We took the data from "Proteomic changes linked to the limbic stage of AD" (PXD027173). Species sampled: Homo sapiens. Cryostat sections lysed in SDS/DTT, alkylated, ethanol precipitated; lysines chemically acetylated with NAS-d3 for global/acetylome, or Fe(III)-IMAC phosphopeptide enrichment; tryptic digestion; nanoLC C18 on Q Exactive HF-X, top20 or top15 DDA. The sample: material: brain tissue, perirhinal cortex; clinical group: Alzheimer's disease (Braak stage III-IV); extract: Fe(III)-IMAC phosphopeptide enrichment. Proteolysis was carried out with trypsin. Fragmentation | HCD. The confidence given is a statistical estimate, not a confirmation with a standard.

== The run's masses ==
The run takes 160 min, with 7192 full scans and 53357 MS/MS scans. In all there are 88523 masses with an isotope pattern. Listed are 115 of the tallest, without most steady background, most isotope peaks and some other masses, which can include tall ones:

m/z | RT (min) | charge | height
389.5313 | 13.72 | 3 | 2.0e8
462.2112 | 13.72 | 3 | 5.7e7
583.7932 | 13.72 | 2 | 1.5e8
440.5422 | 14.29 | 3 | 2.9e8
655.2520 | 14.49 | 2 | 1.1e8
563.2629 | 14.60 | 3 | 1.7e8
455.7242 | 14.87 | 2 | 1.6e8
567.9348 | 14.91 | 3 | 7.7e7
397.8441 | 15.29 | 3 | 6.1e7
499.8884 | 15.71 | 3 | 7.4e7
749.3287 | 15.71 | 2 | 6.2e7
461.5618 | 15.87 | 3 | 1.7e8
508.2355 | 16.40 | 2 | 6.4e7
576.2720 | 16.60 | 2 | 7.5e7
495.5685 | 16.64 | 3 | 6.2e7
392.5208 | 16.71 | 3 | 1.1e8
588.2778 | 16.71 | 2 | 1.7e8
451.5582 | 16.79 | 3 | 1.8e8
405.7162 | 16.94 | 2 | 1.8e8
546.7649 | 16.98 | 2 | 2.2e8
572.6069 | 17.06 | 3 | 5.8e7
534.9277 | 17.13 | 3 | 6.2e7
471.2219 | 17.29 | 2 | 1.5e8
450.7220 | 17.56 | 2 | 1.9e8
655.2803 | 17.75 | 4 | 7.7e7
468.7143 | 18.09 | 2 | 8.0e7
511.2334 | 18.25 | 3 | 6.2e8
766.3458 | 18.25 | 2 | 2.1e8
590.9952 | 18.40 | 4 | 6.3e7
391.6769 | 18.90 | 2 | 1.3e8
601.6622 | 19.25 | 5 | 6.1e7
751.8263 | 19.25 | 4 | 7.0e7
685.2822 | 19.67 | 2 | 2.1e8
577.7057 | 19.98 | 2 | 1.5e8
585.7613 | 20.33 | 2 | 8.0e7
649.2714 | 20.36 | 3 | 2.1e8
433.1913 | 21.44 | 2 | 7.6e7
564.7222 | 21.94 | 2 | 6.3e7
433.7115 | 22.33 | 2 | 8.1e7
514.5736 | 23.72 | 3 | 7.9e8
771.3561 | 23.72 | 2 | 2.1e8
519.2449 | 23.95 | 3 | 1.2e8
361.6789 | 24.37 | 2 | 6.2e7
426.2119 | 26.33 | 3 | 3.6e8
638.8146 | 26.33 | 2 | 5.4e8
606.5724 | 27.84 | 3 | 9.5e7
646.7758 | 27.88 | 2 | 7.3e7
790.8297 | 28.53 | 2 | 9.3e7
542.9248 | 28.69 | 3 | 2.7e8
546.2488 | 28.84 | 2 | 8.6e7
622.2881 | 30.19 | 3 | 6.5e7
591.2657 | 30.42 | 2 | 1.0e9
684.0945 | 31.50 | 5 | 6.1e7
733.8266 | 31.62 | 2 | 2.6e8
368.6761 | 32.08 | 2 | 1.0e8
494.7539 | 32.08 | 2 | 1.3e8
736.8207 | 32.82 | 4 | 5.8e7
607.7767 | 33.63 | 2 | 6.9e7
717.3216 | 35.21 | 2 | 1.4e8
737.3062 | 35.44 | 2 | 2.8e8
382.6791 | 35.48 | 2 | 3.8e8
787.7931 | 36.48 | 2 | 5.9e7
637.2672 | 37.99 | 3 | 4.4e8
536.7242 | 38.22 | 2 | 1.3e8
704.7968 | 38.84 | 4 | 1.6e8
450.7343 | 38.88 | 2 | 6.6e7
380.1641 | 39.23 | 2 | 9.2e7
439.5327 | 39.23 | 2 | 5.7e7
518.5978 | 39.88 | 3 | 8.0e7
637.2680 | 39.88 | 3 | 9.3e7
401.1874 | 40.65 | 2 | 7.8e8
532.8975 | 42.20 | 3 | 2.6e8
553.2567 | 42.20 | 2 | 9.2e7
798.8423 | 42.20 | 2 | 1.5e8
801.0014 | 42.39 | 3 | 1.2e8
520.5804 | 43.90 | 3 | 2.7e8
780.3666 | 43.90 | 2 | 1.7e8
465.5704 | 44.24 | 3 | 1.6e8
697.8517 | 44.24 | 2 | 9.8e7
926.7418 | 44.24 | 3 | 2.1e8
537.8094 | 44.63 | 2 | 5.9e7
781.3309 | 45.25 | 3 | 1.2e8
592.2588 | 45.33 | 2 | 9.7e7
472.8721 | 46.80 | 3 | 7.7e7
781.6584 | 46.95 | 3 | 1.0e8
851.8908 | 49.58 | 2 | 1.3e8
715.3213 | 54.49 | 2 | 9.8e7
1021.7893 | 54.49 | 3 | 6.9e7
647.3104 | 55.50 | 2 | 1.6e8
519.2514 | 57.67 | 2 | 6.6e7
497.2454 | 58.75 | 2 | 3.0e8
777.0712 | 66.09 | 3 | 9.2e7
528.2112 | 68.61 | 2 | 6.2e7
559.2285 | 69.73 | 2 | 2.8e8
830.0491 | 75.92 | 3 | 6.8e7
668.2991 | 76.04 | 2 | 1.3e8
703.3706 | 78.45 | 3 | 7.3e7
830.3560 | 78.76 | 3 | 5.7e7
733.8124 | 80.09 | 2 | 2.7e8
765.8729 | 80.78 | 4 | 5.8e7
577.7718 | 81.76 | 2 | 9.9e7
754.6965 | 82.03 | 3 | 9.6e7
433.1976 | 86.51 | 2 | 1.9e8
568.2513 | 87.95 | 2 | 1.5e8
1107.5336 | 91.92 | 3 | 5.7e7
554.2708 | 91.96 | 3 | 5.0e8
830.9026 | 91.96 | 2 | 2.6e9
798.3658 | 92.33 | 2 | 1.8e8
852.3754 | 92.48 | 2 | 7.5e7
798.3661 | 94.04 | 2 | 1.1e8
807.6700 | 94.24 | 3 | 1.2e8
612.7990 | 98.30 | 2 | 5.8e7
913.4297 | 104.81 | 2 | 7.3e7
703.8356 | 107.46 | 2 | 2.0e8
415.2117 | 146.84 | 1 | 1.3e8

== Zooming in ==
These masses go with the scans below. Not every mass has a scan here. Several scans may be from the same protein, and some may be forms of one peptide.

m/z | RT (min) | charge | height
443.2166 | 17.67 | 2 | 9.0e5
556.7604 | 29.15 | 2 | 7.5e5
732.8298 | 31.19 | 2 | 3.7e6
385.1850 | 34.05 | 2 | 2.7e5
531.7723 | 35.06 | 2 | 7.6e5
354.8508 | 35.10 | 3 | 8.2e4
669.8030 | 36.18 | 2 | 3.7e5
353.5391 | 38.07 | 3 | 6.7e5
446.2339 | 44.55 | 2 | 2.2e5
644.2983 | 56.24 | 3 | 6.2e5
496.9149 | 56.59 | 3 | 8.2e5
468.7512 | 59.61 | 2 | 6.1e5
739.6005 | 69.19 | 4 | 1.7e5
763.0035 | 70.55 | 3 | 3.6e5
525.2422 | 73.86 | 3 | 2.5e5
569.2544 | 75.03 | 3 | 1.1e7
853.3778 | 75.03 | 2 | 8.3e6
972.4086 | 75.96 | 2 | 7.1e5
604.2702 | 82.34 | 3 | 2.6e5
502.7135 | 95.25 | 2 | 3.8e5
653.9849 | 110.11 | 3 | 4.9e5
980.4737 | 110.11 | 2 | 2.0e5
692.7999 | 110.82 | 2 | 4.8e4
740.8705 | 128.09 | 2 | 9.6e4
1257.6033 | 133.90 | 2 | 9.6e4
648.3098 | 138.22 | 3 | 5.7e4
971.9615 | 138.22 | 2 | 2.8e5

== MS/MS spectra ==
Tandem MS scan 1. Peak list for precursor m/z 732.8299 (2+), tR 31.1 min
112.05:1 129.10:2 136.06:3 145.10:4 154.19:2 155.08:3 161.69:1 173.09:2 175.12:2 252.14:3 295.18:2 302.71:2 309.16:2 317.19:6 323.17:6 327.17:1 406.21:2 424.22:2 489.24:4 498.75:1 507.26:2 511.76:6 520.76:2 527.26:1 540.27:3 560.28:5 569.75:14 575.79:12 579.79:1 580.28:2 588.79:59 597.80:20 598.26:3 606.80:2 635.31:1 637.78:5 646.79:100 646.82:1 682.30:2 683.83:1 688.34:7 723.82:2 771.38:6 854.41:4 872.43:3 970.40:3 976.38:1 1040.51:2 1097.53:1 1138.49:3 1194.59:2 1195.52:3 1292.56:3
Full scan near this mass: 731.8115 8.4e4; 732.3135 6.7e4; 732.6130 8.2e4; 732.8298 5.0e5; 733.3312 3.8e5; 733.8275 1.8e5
Hits: {"TAPGPATT[+79.9663]QAGDAAR": "80%", "TAPGPAT[+79.9663]TQAGDAAR": "15%"}
Too few site-determining ions to place the modification firmly.
Fragment matches (best match): 145.10 a2, 155.08 b2-H2O, 173.09 b2, 175.12 y1, 252.14 b3-H2O, 309.16 b4-H2O, 317.19 y3, 323.17 internal APGP, 327.17 b4, 406.21 b5-H2O, 424.22 b5, 489.24 y5, 520.76 y11-H3PO4++, 560.28 y6, 569.75 y11++, 597.80 y13-H3PO4++, 598.26 y12++, 637.78 y13-H2O++, 646.79 y13++, 682.30 y14++, 688.34 y7, 723.82 prec-H2O++, 771.38 y8-H3PO4, 872.43 y9-H3PO4, 970.40 y9, 1040.51 y11-H3PO4, 1097.53 y12-H3PO4, 1138.49 y11, 1194.59 y13-H3PO4, 1195.52 y12, 1292.56 y13

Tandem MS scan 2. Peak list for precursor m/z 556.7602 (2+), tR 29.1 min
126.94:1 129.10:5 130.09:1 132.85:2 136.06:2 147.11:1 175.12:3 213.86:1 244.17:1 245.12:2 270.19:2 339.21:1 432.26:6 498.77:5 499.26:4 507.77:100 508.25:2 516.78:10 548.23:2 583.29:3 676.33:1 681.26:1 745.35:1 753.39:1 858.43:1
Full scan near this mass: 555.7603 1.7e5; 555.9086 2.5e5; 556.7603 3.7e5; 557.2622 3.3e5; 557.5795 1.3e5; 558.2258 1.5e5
Hits: {"RLS[+79.9663]EDGISR": "99%"}
Fragment matches: 175.12 y1, 245.12 y2-NH3, 270.19 b2, 339.21 b3-H3PO4, 432.26 y4, 507.77 prec-H3PO4++, 583.29 b5-H3PO4, 676.33 y6, 681.26 b5, 745.35 y7-H3PO4, 753.39 b7-H3PO4, 858.43 y8-H3PO4

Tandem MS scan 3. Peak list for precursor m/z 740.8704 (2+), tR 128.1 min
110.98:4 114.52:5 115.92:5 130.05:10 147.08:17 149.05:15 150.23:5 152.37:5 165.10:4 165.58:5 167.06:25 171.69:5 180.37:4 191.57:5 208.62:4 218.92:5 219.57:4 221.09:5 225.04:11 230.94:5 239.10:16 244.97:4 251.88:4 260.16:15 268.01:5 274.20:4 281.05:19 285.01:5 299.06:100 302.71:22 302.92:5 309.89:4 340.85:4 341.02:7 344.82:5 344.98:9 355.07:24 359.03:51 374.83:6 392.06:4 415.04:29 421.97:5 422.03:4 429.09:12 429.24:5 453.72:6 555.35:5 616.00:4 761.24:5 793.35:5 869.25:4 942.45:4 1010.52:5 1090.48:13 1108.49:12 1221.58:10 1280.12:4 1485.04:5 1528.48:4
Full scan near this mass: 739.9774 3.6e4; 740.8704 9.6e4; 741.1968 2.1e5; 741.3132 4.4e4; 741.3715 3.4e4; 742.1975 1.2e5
Hits: {"SAKPET[+79.9663]VIDSLLQ": "55%", "S[+79.9663]AKPETVIDSLLQ": "35%"}
Too few site-determining ions to place the modification firmly.
Fragment matches (best match): 130.05 y1-NH3, 147.08 y1, 260.16 y2, 453.72 b8++, 793.35 b7, 1010.52 b10-H3PO4, 1090.48 b10-H2O, 1108.49 b10, 1221.58 b11

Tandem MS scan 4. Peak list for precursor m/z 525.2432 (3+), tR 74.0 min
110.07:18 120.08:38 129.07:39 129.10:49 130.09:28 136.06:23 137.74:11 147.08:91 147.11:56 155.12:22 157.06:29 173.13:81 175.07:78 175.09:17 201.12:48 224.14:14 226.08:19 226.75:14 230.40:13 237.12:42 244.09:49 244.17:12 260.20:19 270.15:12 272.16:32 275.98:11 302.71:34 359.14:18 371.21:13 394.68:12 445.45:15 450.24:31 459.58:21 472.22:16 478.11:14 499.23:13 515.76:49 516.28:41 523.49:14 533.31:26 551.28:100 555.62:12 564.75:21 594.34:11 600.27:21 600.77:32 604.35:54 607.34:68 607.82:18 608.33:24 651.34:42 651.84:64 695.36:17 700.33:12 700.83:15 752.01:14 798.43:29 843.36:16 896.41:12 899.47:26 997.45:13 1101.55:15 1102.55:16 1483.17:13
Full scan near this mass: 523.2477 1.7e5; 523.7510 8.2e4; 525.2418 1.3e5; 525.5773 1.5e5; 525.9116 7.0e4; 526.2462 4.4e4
Hits: {"SSSLAMTGHAGS[+79.9663]FIK": "99%"}
Fragment matches: 110.07 H immonium, 120.08 F immonium, 129.07 internal AG, 129.10 y1-H2O, 130.09 y1-NH3, 147.08 a2, 147.11 y1, 157.06 b2-H2O, 173.13 internal SL-CO, 175.07 b2, 201.12 internal SL, 244.09 b3-H2O, 260.20 y2, 272.16 internal SLA, 371.21 y7-H3PO4++, 450.24 y9-H3PO4++, 472.22 b10++, 499.23 y9++, 515.76 y10-H3PO4++, 533.31 y5-H3PO4, 551.28 y11-H3PO4++, 564.75 y10++, 600.27 y11++, 600.77 y11++ isotope, 604.35 y6-H3PO4, 607.82 y12-H3PO4++, 608.33 y12-H3PO4++ isotope, 651.34 y13-H3PO4++, 651.84 y13-H3PO4++ isotope, 700.33 y13++, 700.83 y13++ isotope, 798.43 y8-H3PO4, 896.41 y8, 899.47 y9-H3PO4, 997.45 y9, 1101.55 y11-H3PO4, 1102.55 y11-H3PO4 isotope

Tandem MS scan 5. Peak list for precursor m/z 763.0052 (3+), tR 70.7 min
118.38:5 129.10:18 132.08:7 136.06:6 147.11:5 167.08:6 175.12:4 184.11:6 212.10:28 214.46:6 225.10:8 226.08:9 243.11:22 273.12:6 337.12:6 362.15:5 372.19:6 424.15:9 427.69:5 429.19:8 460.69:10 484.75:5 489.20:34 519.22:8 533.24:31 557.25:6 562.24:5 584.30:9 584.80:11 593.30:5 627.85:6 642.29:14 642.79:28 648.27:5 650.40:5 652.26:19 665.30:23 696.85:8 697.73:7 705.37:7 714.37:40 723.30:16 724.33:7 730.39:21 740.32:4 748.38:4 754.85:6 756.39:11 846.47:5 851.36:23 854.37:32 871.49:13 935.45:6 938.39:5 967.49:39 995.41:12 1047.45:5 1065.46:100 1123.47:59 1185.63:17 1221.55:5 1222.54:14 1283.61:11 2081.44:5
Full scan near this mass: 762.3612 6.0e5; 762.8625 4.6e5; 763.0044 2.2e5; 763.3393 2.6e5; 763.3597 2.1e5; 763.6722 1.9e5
Hits: no reliable match

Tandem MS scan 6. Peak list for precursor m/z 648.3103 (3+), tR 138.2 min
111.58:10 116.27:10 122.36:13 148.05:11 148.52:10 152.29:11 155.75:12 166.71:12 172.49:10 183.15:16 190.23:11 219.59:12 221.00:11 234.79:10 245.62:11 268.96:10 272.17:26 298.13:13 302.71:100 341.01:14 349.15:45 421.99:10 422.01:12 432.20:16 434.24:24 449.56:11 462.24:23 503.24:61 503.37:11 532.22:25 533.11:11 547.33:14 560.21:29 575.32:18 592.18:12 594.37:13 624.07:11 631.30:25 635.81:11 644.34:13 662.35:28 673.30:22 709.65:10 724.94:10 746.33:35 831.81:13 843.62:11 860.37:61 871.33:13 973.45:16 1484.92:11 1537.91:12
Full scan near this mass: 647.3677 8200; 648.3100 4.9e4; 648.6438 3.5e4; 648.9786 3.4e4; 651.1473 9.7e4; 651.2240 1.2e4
Hits: {"[-17.0265]-QAS[+79.9663]PLISPLLNDQAC[+57.0215]PR": "99%"}
Fragment matches: 272.17 y2, 349.15 b4-H3PO4, 432.20 y3, 462.24 b5-H3PO4, 503.24 y4, 532.22 a5, 560.21 b5, 575.32 b6-H3PO4, 631.30 y5, 635.81 y11++, 662.35 b7-H3PO4, 673.30 b6, 746.33 y6, 860.37 y7, 973.45 y8

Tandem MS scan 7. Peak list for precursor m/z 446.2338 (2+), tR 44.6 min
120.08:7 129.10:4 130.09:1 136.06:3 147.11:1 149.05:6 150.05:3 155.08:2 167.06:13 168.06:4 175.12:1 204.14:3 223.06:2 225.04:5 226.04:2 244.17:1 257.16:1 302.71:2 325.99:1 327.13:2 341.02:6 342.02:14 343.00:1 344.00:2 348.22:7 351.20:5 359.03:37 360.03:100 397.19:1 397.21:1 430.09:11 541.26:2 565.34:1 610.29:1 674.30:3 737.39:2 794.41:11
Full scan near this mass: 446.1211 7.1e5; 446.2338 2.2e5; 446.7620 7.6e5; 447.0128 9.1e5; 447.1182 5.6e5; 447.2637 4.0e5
Hits: {"PGGDTIFGK": "90%"}
Fragment matches: 120.08 F immonium, 129.10 y1-H2O, 130.09 y1-NH3, 147.11 y1, 155.08 b2, 204.14 y2, 327.13 b4, 351.20 y3, 541.26 b6, 565.34 y5, 737.39 y7, 794.41 y8

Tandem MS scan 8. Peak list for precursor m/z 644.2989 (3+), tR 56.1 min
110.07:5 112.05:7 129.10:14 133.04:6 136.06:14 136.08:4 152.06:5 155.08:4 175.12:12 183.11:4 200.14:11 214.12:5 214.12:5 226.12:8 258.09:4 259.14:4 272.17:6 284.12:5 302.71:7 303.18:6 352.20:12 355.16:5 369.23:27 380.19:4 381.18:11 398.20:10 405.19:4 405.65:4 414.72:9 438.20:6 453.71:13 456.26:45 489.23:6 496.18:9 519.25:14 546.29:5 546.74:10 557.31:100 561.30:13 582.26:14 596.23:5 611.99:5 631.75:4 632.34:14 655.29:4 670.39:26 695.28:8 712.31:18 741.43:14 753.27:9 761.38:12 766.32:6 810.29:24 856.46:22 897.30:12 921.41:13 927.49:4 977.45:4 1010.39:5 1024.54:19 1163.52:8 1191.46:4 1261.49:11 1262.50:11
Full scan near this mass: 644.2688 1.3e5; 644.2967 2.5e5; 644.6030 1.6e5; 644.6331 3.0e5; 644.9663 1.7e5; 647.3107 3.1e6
Hits: {"KAS[+79.9663]EPC[+57.0215]GPPADAITSPPR": "99%"}
Fragment matches: 133.04 C(cam) immonium, 155.08 internal GP, 175.12 y1, 183.11 b2-NH3, 200.14 b2, 258.09 internal PC[+57.0215], 272.17 y2, 284.12 internal PAD, 352.20 y3-NH3, 355.16 internal PADA, 369.23 y3, 381.18 internal PPAD, 398.20 b4-H3PO4, 405.19 b8-H3PO4++, 405.65 b7++, 453.71 b9-H3PO4++, 456.26 y4, 489.23 b10-H3PO4++, 496.18 b4, 546.74 b11-H3PO4++, 557.31 y5, 561.30 y11++, 582.26 b12-H3PO4++, 655.29 b6-H3PO4, 670.39 y6, 712.31 b7-H3PO4, 741.43 y7, 753.27 b6, 810.29 b7, 856.46 y8, 927.49 y9, 977.45 b10-H3PO4, 1024.54 y10, 1163.52 b12-H3PO4, 1261.49 b12, 1262.50 b12 isotope

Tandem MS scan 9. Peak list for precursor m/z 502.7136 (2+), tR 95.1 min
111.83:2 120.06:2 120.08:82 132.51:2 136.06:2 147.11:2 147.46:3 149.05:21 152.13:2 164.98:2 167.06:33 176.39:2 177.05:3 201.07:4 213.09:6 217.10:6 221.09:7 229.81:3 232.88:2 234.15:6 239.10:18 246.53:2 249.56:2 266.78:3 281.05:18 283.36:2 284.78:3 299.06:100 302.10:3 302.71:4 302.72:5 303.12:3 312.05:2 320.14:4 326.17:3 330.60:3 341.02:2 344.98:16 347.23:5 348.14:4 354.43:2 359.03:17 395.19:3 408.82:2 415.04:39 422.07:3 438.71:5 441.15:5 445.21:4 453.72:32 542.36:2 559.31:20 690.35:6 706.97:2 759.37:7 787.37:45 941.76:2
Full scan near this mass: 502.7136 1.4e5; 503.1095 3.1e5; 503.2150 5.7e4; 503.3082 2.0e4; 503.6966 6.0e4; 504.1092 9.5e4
Hits: {"FS[+79.9663]MPDLSK": "99%"}
Fragment matches: 120.08 F immonium, 147.11 y1, 217.10 b2-H3PO4, 234.15 y2, 326.17 internal PDL, 347.23 y3, 348.14 b3-H3PO4, 453.72 prec-H3PO4++, 559.31 y5, 690.35 y6, 759.37 y7-H3PO4

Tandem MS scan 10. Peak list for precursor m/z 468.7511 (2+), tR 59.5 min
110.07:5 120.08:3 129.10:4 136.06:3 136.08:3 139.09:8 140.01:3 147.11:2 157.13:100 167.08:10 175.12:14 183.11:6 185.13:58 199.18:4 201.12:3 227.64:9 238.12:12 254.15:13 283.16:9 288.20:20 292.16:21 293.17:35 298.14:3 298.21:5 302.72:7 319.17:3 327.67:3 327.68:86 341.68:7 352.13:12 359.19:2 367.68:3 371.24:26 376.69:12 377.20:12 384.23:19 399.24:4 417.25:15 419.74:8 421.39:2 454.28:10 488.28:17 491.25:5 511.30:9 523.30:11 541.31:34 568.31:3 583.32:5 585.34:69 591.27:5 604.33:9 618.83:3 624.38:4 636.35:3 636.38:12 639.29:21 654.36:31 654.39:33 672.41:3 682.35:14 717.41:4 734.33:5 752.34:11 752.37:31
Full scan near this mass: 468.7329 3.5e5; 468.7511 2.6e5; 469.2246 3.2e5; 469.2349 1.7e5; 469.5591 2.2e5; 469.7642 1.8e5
Hits: {"ALLST[+79.9663]PVR": "70%"}
Fragment matches: 157.13 a2, 175.12 y1, 185.13 b2, 227.64 y4-H3PO4++, 298.21 b3, 367.68 y6-H2O++, 371.24 y3, 376.69 y6++, 454.28 y4-H3PO4, 541.31 y5-H3PO4, 639.29 y5, 654.39 y6-H3PO4, 752.37 y6

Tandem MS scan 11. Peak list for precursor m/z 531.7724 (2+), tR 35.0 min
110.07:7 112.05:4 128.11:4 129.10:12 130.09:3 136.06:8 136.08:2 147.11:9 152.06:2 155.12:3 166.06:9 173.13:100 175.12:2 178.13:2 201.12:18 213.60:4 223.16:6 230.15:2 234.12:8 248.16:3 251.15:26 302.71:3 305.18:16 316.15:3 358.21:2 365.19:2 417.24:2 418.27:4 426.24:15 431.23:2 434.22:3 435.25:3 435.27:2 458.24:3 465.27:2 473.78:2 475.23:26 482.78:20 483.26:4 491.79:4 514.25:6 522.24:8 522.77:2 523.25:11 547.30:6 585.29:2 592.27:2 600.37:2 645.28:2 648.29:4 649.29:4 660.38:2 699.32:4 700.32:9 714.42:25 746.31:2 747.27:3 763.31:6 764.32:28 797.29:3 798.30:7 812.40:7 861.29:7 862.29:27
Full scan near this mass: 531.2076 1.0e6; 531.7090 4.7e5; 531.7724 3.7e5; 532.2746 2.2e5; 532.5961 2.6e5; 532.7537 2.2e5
Hits: {"LHNS[+79.9663]LIGTK": "99%"}
Fragment matches: 110.07 H immonium, 129.10 y1-H2O, 130.09 y1-NH3, 147.11 y1, 201.12 y4-NH3++, 223.16 a2, 230.15 y2-H2O, 248.16 y2, 251.15 b2, 305.18 y3, 365.19 b3, 418.27 y4, 426.24 y8-H3PO4++, 434.22 b4-H3PO4, 475.23 y8++, 482.78 prec-H3PO4++, 522.77 prec-H2O++, 547.30 b5-H3PO4, 600.37 y6-H3PO4, 645.28 b5, 660.38 b6-H3PO4, 714.42 y7-H3PO4, 812.40 y7

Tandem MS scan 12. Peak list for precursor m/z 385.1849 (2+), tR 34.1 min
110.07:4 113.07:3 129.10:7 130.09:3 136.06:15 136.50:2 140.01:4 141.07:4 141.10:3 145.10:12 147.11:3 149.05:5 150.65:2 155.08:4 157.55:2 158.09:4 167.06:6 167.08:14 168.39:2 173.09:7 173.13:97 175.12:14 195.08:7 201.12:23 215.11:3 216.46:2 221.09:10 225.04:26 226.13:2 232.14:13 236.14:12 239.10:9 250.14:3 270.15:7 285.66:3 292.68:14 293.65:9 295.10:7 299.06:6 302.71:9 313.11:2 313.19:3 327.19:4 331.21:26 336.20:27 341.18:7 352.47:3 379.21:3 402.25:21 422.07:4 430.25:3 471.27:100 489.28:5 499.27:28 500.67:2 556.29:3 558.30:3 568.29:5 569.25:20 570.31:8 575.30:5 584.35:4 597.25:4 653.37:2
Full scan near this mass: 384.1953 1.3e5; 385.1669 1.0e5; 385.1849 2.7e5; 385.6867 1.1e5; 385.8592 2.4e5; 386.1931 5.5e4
Hits: {"SLS[+79.9663]AVGR": "99%"}
Fragment matches: 158.09 y1-NH3, 173.13 a2, 175.12 y1, 201.12 b2, 215.11 y2-NH3, 232.14 y2, 236.14 y5-H3PO4++, 270.15 b3-H3PO4, 292.68 y6-H3PO4++, 331.21 y3, 336.20 prec-H3PO4++, 341.18 b4-H3PO4, 402.25 y4, 471.27 y5-H3PO4, 569.25 y5, 584.35 y6-H3PO4

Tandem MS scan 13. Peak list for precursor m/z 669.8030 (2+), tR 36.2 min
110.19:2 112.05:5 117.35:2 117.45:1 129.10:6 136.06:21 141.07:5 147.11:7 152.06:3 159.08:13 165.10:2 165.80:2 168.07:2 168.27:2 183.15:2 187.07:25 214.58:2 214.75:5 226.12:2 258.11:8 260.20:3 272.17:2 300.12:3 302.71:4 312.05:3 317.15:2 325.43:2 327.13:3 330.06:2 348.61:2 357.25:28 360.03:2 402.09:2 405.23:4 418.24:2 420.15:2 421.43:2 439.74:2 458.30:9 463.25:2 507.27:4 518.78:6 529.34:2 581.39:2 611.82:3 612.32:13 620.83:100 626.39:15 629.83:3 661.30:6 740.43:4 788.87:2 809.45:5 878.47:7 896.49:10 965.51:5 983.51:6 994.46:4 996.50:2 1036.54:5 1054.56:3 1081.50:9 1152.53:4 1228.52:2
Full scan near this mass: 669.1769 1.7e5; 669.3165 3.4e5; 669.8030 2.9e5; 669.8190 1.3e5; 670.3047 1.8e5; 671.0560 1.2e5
Hits: {"GEASSS[+79.9663]NPATPIK": "95%"}
Fragment matches: 129.10 y1-H2O, 147.11 y1, 159.08 a2, 187.07 b2, 258.11 b3, 260.20 y2, 327.13 b4-H2O, 357.25 y3, 405.23 y8-H3PO4++, 458.30 y4, 529.34 y5, 626.39 y6, 740.43 y7, 809.45 y8-H3PO4, 896.49 y9-H3PO4, 983.51 y10-H3PO4, 994.46 y9, 1054.56 y11-H3PO4, 1081.50 y10, 1152.53 y11

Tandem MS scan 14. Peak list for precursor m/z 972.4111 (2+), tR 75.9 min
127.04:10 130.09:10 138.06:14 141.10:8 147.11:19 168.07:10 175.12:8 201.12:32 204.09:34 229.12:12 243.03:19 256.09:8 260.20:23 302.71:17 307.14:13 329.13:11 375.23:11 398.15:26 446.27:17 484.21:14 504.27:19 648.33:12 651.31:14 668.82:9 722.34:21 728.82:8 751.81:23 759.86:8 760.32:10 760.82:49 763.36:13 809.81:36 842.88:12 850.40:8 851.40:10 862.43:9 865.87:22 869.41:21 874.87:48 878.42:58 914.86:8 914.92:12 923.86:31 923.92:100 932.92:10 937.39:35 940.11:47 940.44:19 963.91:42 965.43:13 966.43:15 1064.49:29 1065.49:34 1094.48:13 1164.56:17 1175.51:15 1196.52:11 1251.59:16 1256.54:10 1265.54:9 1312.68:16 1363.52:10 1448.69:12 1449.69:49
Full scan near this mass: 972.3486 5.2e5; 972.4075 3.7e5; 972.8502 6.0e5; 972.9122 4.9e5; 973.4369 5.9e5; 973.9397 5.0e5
Hits: {"APC[+57.0215]S[+79.9663]PTSVSDVDSDALSR": "90%"}
Fragment matches: 141.10 a2, 175.12 y1, 329.13 b3, 398.15 b4-H3PO4, 446.27 y4, 648.33 y6, 763.36 y7, 862.43 y8, 1064.49 y10, 1065.49 y10 isotope, 1448.69 y14

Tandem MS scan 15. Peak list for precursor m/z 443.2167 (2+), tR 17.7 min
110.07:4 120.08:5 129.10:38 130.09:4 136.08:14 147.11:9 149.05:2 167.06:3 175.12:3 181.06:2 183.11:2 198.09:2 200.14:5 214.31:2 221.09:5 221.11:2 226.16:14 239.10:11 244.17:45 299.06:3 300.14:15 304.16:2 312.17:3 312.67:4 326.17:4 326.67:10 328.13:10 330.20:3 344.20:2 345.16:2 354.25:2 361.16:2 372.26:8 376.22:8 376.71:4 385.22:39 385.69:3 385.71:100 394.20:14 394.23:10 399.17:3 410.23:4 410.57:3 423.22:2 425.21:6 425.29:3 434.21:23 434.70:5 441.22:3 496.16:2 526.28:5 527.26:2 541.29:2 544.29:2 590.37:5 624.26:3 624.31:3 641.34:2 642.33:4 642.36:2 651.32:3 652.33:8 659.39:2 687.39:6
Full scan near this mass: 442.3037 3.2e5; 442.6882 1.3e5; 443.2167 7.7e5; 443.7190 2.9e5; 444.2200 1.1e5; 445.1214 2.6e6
Hits: {"QS[+79.9663]FAKPK": "99%"}
Fragment matches: 120.08 F immonium, 129.10 y1-H2O, 130.09 y1-NH3, 147.11 y1, 198.09 b2-H3PO4, 226.16 y2-H2O, 244.17 y2, 330.20 y6-H3PO4++, 345.16 b3-H3PO4, 354.25 y3-H2O, 361.16 b6-H2O++, 372.26 y3, 394.23 prec-H3PO4++, 425.29 y4-H2O, 434.21 prec-H2O++, 434.70 prec-NH3++, 496.16 b4-H2O, 544.29 b5-H3PO4, 590.37 y5, 624.26 b5-H2O, 641.34 b6-H3PO4, 659.39 y6-H3PO4

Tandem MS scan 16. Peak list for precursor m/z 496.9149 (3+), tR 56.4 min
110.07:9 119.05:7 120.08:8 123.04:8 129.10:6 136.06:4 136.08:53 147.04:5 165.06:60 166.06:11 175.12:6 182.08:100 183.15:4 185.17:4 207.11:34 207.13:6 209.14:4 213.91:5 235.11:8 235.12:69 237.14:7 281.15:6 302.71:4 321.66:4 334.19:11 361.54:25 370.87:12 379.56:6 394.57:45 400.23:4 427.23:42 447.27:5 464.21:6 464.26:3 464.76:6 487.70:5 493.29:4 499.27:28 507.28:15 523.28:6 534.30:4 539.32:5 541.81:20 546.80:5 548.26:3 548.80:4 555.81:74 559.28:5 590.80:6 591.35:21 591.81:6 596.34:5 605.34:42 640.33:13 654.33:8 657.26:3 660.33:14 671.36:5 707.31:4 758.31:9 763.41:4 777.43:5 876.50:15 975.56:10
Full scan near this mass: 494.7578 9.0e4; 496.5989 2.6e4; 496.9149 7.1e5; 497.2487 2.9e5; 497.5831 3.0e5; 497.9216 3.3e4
Hits: {"PHVLSHKES[+79.9663]LVY": "99%"}
Fragment matches: 110.07 H immonium, 136.08 Y immonium, 182.08 y1, 207.13 a2, 209.14 internal HV-CO, 235.12 b2, 237.14 internal HV, 281.15 y2, 334.19 b3, 400.23 b7++, 447.27 b4, 464.26 prec-H3PO4+++, 464.76 b8++, 499.27 b9-H3PO4++, 534.30 b5, 548.26 b9++, 555.81 b10-H3PO4++, 605.34 b11-H3PO4++, 654.33 b11++, 671.36 b6

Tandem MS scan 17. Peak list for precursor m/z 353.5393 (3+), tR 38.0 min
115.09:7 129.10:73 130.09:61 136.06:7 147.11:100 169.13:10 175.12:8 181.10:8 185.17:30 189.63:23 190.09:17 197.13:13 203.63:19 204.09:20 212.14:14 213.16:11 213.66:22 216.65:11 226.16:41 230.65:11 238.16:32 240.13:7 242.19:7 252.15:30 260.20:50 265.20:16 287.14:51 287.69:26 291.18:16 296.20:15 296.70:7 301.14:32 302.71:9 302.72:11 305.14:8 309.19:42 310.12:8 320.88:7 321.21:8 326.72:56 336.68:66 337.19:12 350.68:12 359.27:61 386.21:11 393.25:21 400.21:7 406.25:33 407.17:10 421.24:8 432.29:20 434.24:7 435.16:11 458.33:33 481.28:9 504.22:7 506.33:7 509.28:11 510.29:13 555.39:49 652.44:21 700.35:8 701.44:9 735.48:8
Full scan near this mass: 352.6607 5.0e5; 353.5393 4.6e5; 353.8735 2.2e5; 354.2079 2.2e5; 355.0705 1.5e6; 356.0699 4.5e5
Hits: {"PKT[+79.9663]PPVVIK": "99%"}
Fragment matches: 129.10 y1-H2O, 130.09 y1-NH3, 147.11 y1, 169.13 internal PV-CO, 185.17 internal VI-CO, 197.13 internal PV, 203.63 b4-H3PO4++, 204.09 b3++, 213.16 internal VI, 226.16 b2, 242.19 y2-H2O, 252.15 b5-H3PO4++, 260.20 y2, 296.20 internal PVV, 301.14 b5++, 309.19 b3-H3PO4, 310.12 internal KT[+79.9663], 320.88 prec-H3PO4+++, 326.72 y6++, 350.68 b6++, 359.27 y3, 393.25 internal PPVV, 400.21 b7++, 406.25 b4-H3PO4, 407.17 b3, 432.29 y8-H3PO4++, 458.33 y4, 481.28 y8++, 504.22 b4, 506.33 internal PPVVI, 555.39 y5, 652.44 y6, 700.35 b6, 701.44 b7-H3PO4, 735.48 y7-H3PO4

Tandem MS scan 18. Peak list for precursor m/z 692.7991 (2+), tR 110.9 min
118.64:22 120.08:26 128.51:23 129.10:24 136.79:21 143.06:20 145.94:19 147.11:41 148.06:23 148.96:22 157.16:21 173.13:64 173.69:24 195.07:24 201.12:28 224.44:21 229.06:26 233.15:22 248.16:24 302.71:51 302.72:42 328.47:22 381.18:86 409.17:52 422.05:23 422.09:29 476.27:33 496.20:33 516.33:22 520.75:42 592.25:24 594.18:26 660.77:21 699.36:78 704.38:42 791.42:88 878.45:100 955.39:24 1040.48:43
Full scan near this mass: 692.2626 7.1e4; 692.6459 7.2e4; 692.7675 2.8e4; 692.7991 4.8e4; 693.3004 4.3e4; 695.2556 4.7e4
Hits: {"[-17.0265]-QDS[+79.9663]LSSEVDTLK": "90%"}
Fragment matches: 129.10 y1-H2O, 147.11 y1, 409.17 b4-H3PO4, 476.27 y4, 496.20 b5-H3PO4, 594.18 b5, 704.38 y6, 791.42 y7, 878.45 y8

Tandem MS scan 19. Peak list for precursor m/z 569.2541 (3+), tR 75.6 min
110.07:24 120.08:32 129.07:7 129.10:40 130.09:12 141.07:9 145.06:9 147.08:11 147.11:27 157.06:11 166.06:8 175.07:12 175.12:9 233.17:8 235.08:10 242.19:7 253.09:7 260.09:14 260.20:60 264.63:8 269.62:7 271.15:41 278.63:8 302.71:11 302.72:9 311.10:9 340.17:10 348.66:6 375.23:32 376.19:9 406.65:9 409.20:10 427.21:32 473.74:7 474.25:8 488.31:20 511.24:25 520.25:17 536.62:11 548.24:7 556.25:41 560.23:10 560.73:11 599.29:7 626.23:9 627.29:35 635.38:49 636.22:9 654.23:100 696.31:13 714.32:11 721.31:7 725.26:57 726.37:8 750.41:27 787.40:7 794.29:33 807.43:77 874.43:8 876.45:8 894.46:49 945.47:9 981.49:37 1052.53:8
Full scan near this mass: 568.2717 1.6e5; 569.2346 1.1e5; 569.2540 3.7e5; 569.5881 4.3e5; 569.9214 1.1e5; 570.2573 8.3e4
Hits: {"RNS[+79.9663]SEASSGDFLDLK": "90%", "RNSS[+79.9663]EASSGDFLDLK": "10%"}
Too few site-determining ions to place the modification firmly.
Fragment matches (best match): 120.08 F immonium, 129.10 y1-H2O, 130.09 y1-NH3, 145.06 internal SG, 147.08 internal SS-CO, 147.11 y1, 157.06 internal SS-H2O, 175.07 internal SS, 242.19 y2-H2O, 260.09 internal SGD, 260.20 y2, 271.15 b2, 278.63 b5-H3PO4++, 340.17 b3-H3PO4, 375.23 y3, 376.19 internal DFL, 406.65 b7++, 427.21 b4-H3PO4, 488.31 y4, 556.25 b5-H3PO4, 626.23 a5, 627.29 b6-H3PO4, 635.38 y5, 636.22 b5-H2O, 654.23 b5, 714.32 b7-H3PO4, 725.26 b6, 750.41 y6, 794.29 b7-H2O, 807.43 y7, 876.45 y8-H2O, 894.46 y8, 981.49 y9, 1052.53 y10

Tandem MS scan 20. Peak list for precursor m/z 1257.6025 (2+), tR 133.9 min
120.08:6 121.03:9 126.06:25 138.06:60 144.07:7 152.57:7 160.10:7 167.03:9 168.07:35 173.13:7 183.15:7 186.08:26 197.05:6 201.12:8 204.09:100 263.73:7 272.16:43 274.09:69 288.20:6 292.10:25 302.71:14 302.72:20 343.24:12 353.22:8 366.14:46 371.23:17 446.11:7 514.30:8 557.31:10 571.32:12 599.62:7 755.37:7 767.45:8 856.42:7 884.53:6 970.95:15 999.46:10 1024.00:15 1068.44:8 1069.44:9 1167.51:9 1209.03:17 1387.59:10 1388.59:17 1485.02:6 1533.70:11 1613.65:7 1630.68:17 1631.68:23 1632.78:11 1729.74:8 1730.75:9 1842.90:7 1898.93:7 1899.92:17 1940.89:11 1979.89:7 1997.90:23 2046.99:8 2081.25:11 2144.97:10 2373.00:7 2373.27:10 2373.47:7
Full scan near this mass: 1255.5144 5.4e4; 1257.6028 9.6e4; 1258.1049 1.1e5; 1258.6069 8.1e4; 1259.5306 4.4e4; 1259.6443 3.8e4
Hits: {"SIAVFGPIVNEGYVNTDS[+79.9663]GPELR": "90%", "SIAVFGPIVNEGYVNT[+79.9663]DSGPELR": "5%"}
Too few site-determining ions to place the modification firmly.
Fragment matches (best match): 120.08 F immonium, 173.13 a2, 201.12 b2, 272.16 b3, 288.20 y2, 343.24 a4, 353.22 b4-H2O, 371.23 b4, 514.30 y4, 557.31 b6-H2O, 571.32 y5, 755.37 y7-H3PO4, 767.45 b8-H2O, 856.42 y8-H3PO4, 884.53 b9, 1068.44 y9, 1069.44 y9 isotope, 1167.51 y10, 1387.59 y12, 1613.65 y14-NH3, 1630.68 y14, 1631.68 y14 isotope, 1729.74 y15, 1730.75 y15 isotope, 1898.93 y18-H3PO4, 1979.89 y18-NH3

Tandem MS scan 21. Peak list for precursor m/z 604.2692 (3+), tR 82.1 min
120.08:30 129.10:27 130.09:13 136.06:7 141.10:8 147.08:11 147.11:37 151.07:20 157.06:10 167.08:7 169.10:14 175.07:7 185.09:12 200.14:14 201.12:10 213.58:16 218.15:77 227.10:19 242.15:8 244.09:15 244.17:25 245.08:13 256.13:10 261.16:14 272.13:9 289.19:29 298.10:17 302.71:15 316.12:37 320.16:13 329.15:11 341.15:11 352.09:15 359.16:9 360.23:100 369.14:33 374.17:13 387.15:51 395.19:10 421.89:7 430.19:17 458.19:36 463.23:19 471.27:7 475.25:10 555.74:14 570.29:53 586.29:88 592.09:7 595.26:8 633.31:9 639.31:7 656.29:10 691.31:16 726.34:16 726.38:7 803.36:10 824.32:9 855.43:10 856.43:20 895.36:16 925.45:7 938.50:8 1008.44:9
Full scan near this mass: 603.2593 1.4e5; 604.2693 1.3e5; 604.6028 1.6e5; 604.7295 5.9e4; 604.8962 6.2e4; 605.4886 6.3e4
Hits: {"SSSPAPEFLASS[+79.9663]PPDNK": "95%"}
Fragment matches: 120.08 F immonium, 129.10 y1-H2O, 130.09 y1-NH3, 147.08 a2, 147.11 y1, 157.06 b2-H2O, 175.07 b2, 244.09 b3-H2O, 256.13 internal SPA, 261.16 y2, 272.13 internal SSP, 320.16 y6-H3PO4++, 341.15 b4-H2O, 352.09 internal SS[+79.9663]P, 359.16 b4, 374.17 internal PEF, 395.19 internal PAPE, 430.19 b5, 570.29 y5, 639.31 y6-H3PO4, 656.29 b7, 691.31 y12++, 726.34 y7-H3PO4, 803.36 b8, 824.32 y7, 895.36 y8, 1008.44 y9

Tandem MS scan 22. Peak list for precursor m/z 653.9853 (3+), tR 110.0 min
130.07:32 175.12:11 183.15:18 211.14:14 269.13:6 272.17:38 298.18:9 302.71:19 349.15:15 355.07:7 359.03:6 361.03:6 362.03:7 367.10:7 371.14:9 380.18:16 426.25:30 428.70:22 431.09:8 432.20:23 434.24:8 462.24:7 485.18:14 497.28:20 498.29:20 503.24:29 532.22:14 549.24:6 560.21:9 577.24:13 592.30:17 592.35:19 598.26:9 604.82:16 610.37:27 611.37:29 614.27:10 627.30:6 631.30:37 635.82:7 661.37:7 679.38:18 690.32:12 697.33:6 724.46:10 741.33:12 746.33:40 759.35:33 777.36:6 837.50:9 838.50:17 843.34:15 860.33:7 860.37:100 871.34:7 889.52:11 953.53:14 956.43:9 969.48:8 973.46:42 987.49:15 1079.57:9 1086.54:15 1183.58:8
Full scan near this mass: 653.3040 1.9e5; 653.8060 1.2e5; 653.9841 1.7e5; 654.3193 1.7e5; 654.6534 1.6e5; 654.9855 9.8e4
Against scan 6, the neutral mass is about 17.03 Da heavier. Shared peaks include that scan's y2, y3, y4, y5, y6, y7, y8 and y11++. Moved by the same mass: scan 6's b5 to 577.24, b6 to 690.32.
Hits: {"QAS[+79.9663]PLISPLLNDQAC[+57.0215]PR": "99%"}
Fragment matches: 175.12 y1, 183.15 internal PL-CO, 211.14 internal PL, 269.13 b3-H3PO4, 272.17 y2, 298.18 internal ISP, 367.10 b3, 432.20 y3, 503.24 y4, 549.24 a5, 560.21 b5-NH3, 577.24 b5, 592.30 y10++, 592.35 b6-H3PO4, 614.27 y5-NH3, 627.30 y11-NH3++, 631.30 y5, 635.82 y11++, 679.38 b7-H3PO4, 690.32 b6, 746.33 y6, 759.35 b7-H2O, 777.36 b7, 843.34 y7-NH3, 860.37 y7, 889.52 b9-H3PO4, 956.43 y8-NH3, 969.48 b9-H2O, 973.46 y8, 987.49 b9, 1086.54 y9, 1183.58 y10

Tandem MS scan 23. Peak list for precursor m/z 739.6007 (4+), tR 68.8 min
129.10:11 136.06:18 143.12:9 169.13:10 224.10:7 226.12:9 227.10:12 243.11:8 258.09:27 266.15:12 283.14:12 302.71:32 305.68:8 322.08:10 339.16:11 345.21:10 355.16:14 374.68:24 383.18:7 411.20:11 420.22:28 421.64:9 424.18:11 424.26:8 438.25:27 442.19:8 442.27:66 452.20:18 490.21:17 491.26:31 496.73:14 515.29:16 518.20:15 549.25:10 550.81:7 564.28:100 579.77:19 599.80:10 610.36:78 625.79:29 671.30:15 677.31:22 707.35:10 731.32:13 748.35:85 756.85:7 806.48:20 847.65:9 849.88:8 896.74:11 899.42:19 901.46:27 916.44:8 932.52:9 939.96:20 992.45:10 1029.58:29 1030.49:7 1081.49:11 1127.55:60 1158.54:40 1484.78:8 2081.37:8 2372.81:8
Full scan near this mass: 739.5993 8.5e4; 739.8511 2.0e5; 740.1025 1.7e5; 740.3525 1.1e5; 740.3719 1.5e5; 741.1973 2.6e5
Hits: {"PC[+57.0215]PPPQAPANQPEGASSAAPGS[+79.9663]PVPAPPTK": "99%"}
Fragment matches: 129.10 y1-H2O, 226.12 internal PQ, 227.10 internal PE, 243.11 internal NQ, 258.09 b2, 266.15 internal PAP, 283.14 internal PAN, 305.68 y6++, 322.08 internal PGS[+79.9663], 345.21 y3, 355.16 internal QPE, 411.20 internal PANQ, 420.22 internal PPPQ, 424.26 y4-H2O, 438.25 y9-H3PO4++, 442.19 internal PEGAS, 442.27 y4, 452.20 b4, 491.26 internal PPPQA, 515.29 y11-H3PO4++, 518.20 internal PGS[+79.9663]PV, 549.25 b5, 550.81 y12-H3PO4++, 564.28 y11++, 599.80 y12++, 610.36 y6, 677.31 b6, 731.32 b7-NH3, 748.35 b7, 806.48 y8, 899.42 y19++, 916.44 b9, 932.52 y10-H3PO4, 1029.58 y11-H3PO4, 1030.49 b10, 1127.55 y11, 1158.54 b11

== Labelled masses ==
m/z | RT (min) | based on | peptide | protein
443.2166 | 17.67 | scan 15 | QS[+79.9663]FAKPK | TWF1
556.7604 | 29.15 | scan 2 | RLS[+79.9663]EDGISR | KNDC1
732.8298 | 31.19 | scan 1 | TAPGPATT[+79.9663]QAGDAAR (site uncertain) | SYNGR3
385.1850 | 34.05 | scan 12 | SLS[+79.9663]AVGR | KNDC1
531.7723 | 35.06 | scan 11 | LHNS[+79.9663]LIGTK | HDLBP
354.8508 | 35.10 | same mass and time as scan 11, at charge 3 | LHNS[+79.9663]LIGTK | HDLBP
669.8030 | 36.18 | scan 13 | GEASSS[+79.9663]NPATPIK | GOLGA3
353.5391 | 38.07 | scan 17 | PKT[+79.9663]PPVVIK | SYAP1
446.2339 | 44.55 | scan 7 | PGGDTIFGK | HINT1
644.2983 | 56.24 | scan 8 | KAS[+79.9663]EPC[+57.0215]GPPADAITSPPR | XKR7
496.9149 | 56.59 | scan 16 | PHVLSHKES[+79.9663]LVY | FARP1
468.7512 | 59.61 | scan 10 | ALLST[+79.9663]PVR (uncertain) | KNDC1, if the peptide is right
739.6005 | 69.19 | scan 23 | PC[+57.0215]PPPQAPANQPEGASSAAPGS[+79.9663]PVPAPPTK | KNDC1
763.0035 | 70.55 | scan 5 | not assigned | -
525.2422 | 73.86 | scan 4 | SSSLAMTGHAGS[+79.9663]FIK | PRICKLE2
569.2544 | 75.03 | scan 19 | RNS[+79.9663]SEASSGDFLDLK (site uncertain) | JPT1
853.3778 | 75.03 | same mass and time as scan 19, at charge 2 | RNS[+79.9663]SEASSGDFLDLK (site uncertain) | JPT1
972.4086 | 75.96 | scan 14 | APC[+57.0215]S[+79.9663]PTSVSDVDSDALSR | KNDC1
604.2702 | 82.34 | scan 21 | SSSPAPEFLASS[+79.9663]PPDNK | FARP1
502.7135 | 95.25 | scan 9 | FS[+79.9663]MPDLSK | PRICKLE2
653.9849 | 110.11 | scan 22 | QAS[+79.9663]PLISPLLNDQAC[+57.0215]PR | FARP1
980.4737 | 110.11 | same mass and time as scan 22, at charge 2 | QAS[+79.9663]PLISPLLNDQAC[+57.0215]PR | FARP1
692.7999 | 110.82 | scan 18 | [-17.0265]-QDS[+79.9663]LSSEVDTLK | GOLGA3
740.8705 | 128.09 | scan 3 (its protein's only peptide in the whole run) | SAKPET[+79.9663]VIDSLLQ (site uncertain) | KIF3A (rests on one peptide)
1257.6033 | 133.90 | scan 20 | SIAVFGPIVNEGYVNTDS[+79.9663]GPELR (site uncertain) | SYNGR3
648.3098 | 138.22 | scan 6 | [-17.0265]-QAS[+79.9663]PLISPLLNDQAC[+57.0215]PR | FARP1
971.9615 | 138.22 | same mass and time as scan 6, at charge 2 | [-17.0265]-QAS[+79.9663]PLISPLLNDQAC[+57.0215]PR | FARP1

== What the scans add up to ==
- Scans 1 and 20: 2 peptides of Synaptogyrin-3 (SYNGR3, O43761). These scans cover residues 36-58 and 133-147 of its 229 residues.
- Scans 2, 12, 14 and 23: 4 peptides of Kinase non-catalytic C-lobe domain-containing protein 1 (KNDC1, Q76NI1). These scans cover residues 190-196, 759-788, 1010-1027 and 1403-1411 of its 1749 residues. Scan 10 may belong here too.
- Scans 4 and 9: 2 peptides of Prickle-like protein 2 (PRICKLE2, Q7Z3G6). These scans cover residues 452-466 and 570-577 of its 844 residues.
- Scans 6, 16, 21 and 22: 3 peptides of FERM, ARHGEF and pleckstrin domain-containing protein 1 (FARP1, Q9Y4F1). These scans cover residues 508-524, 861-877 and 1034-1045 of its 1045 residues.
- Scans 13 and 18: 2 peptides of Golgin subfamily A member 3 (GOLGA3, Q08378). These scans cover residues 463-474 and 1387-1399 of its 1498 residues.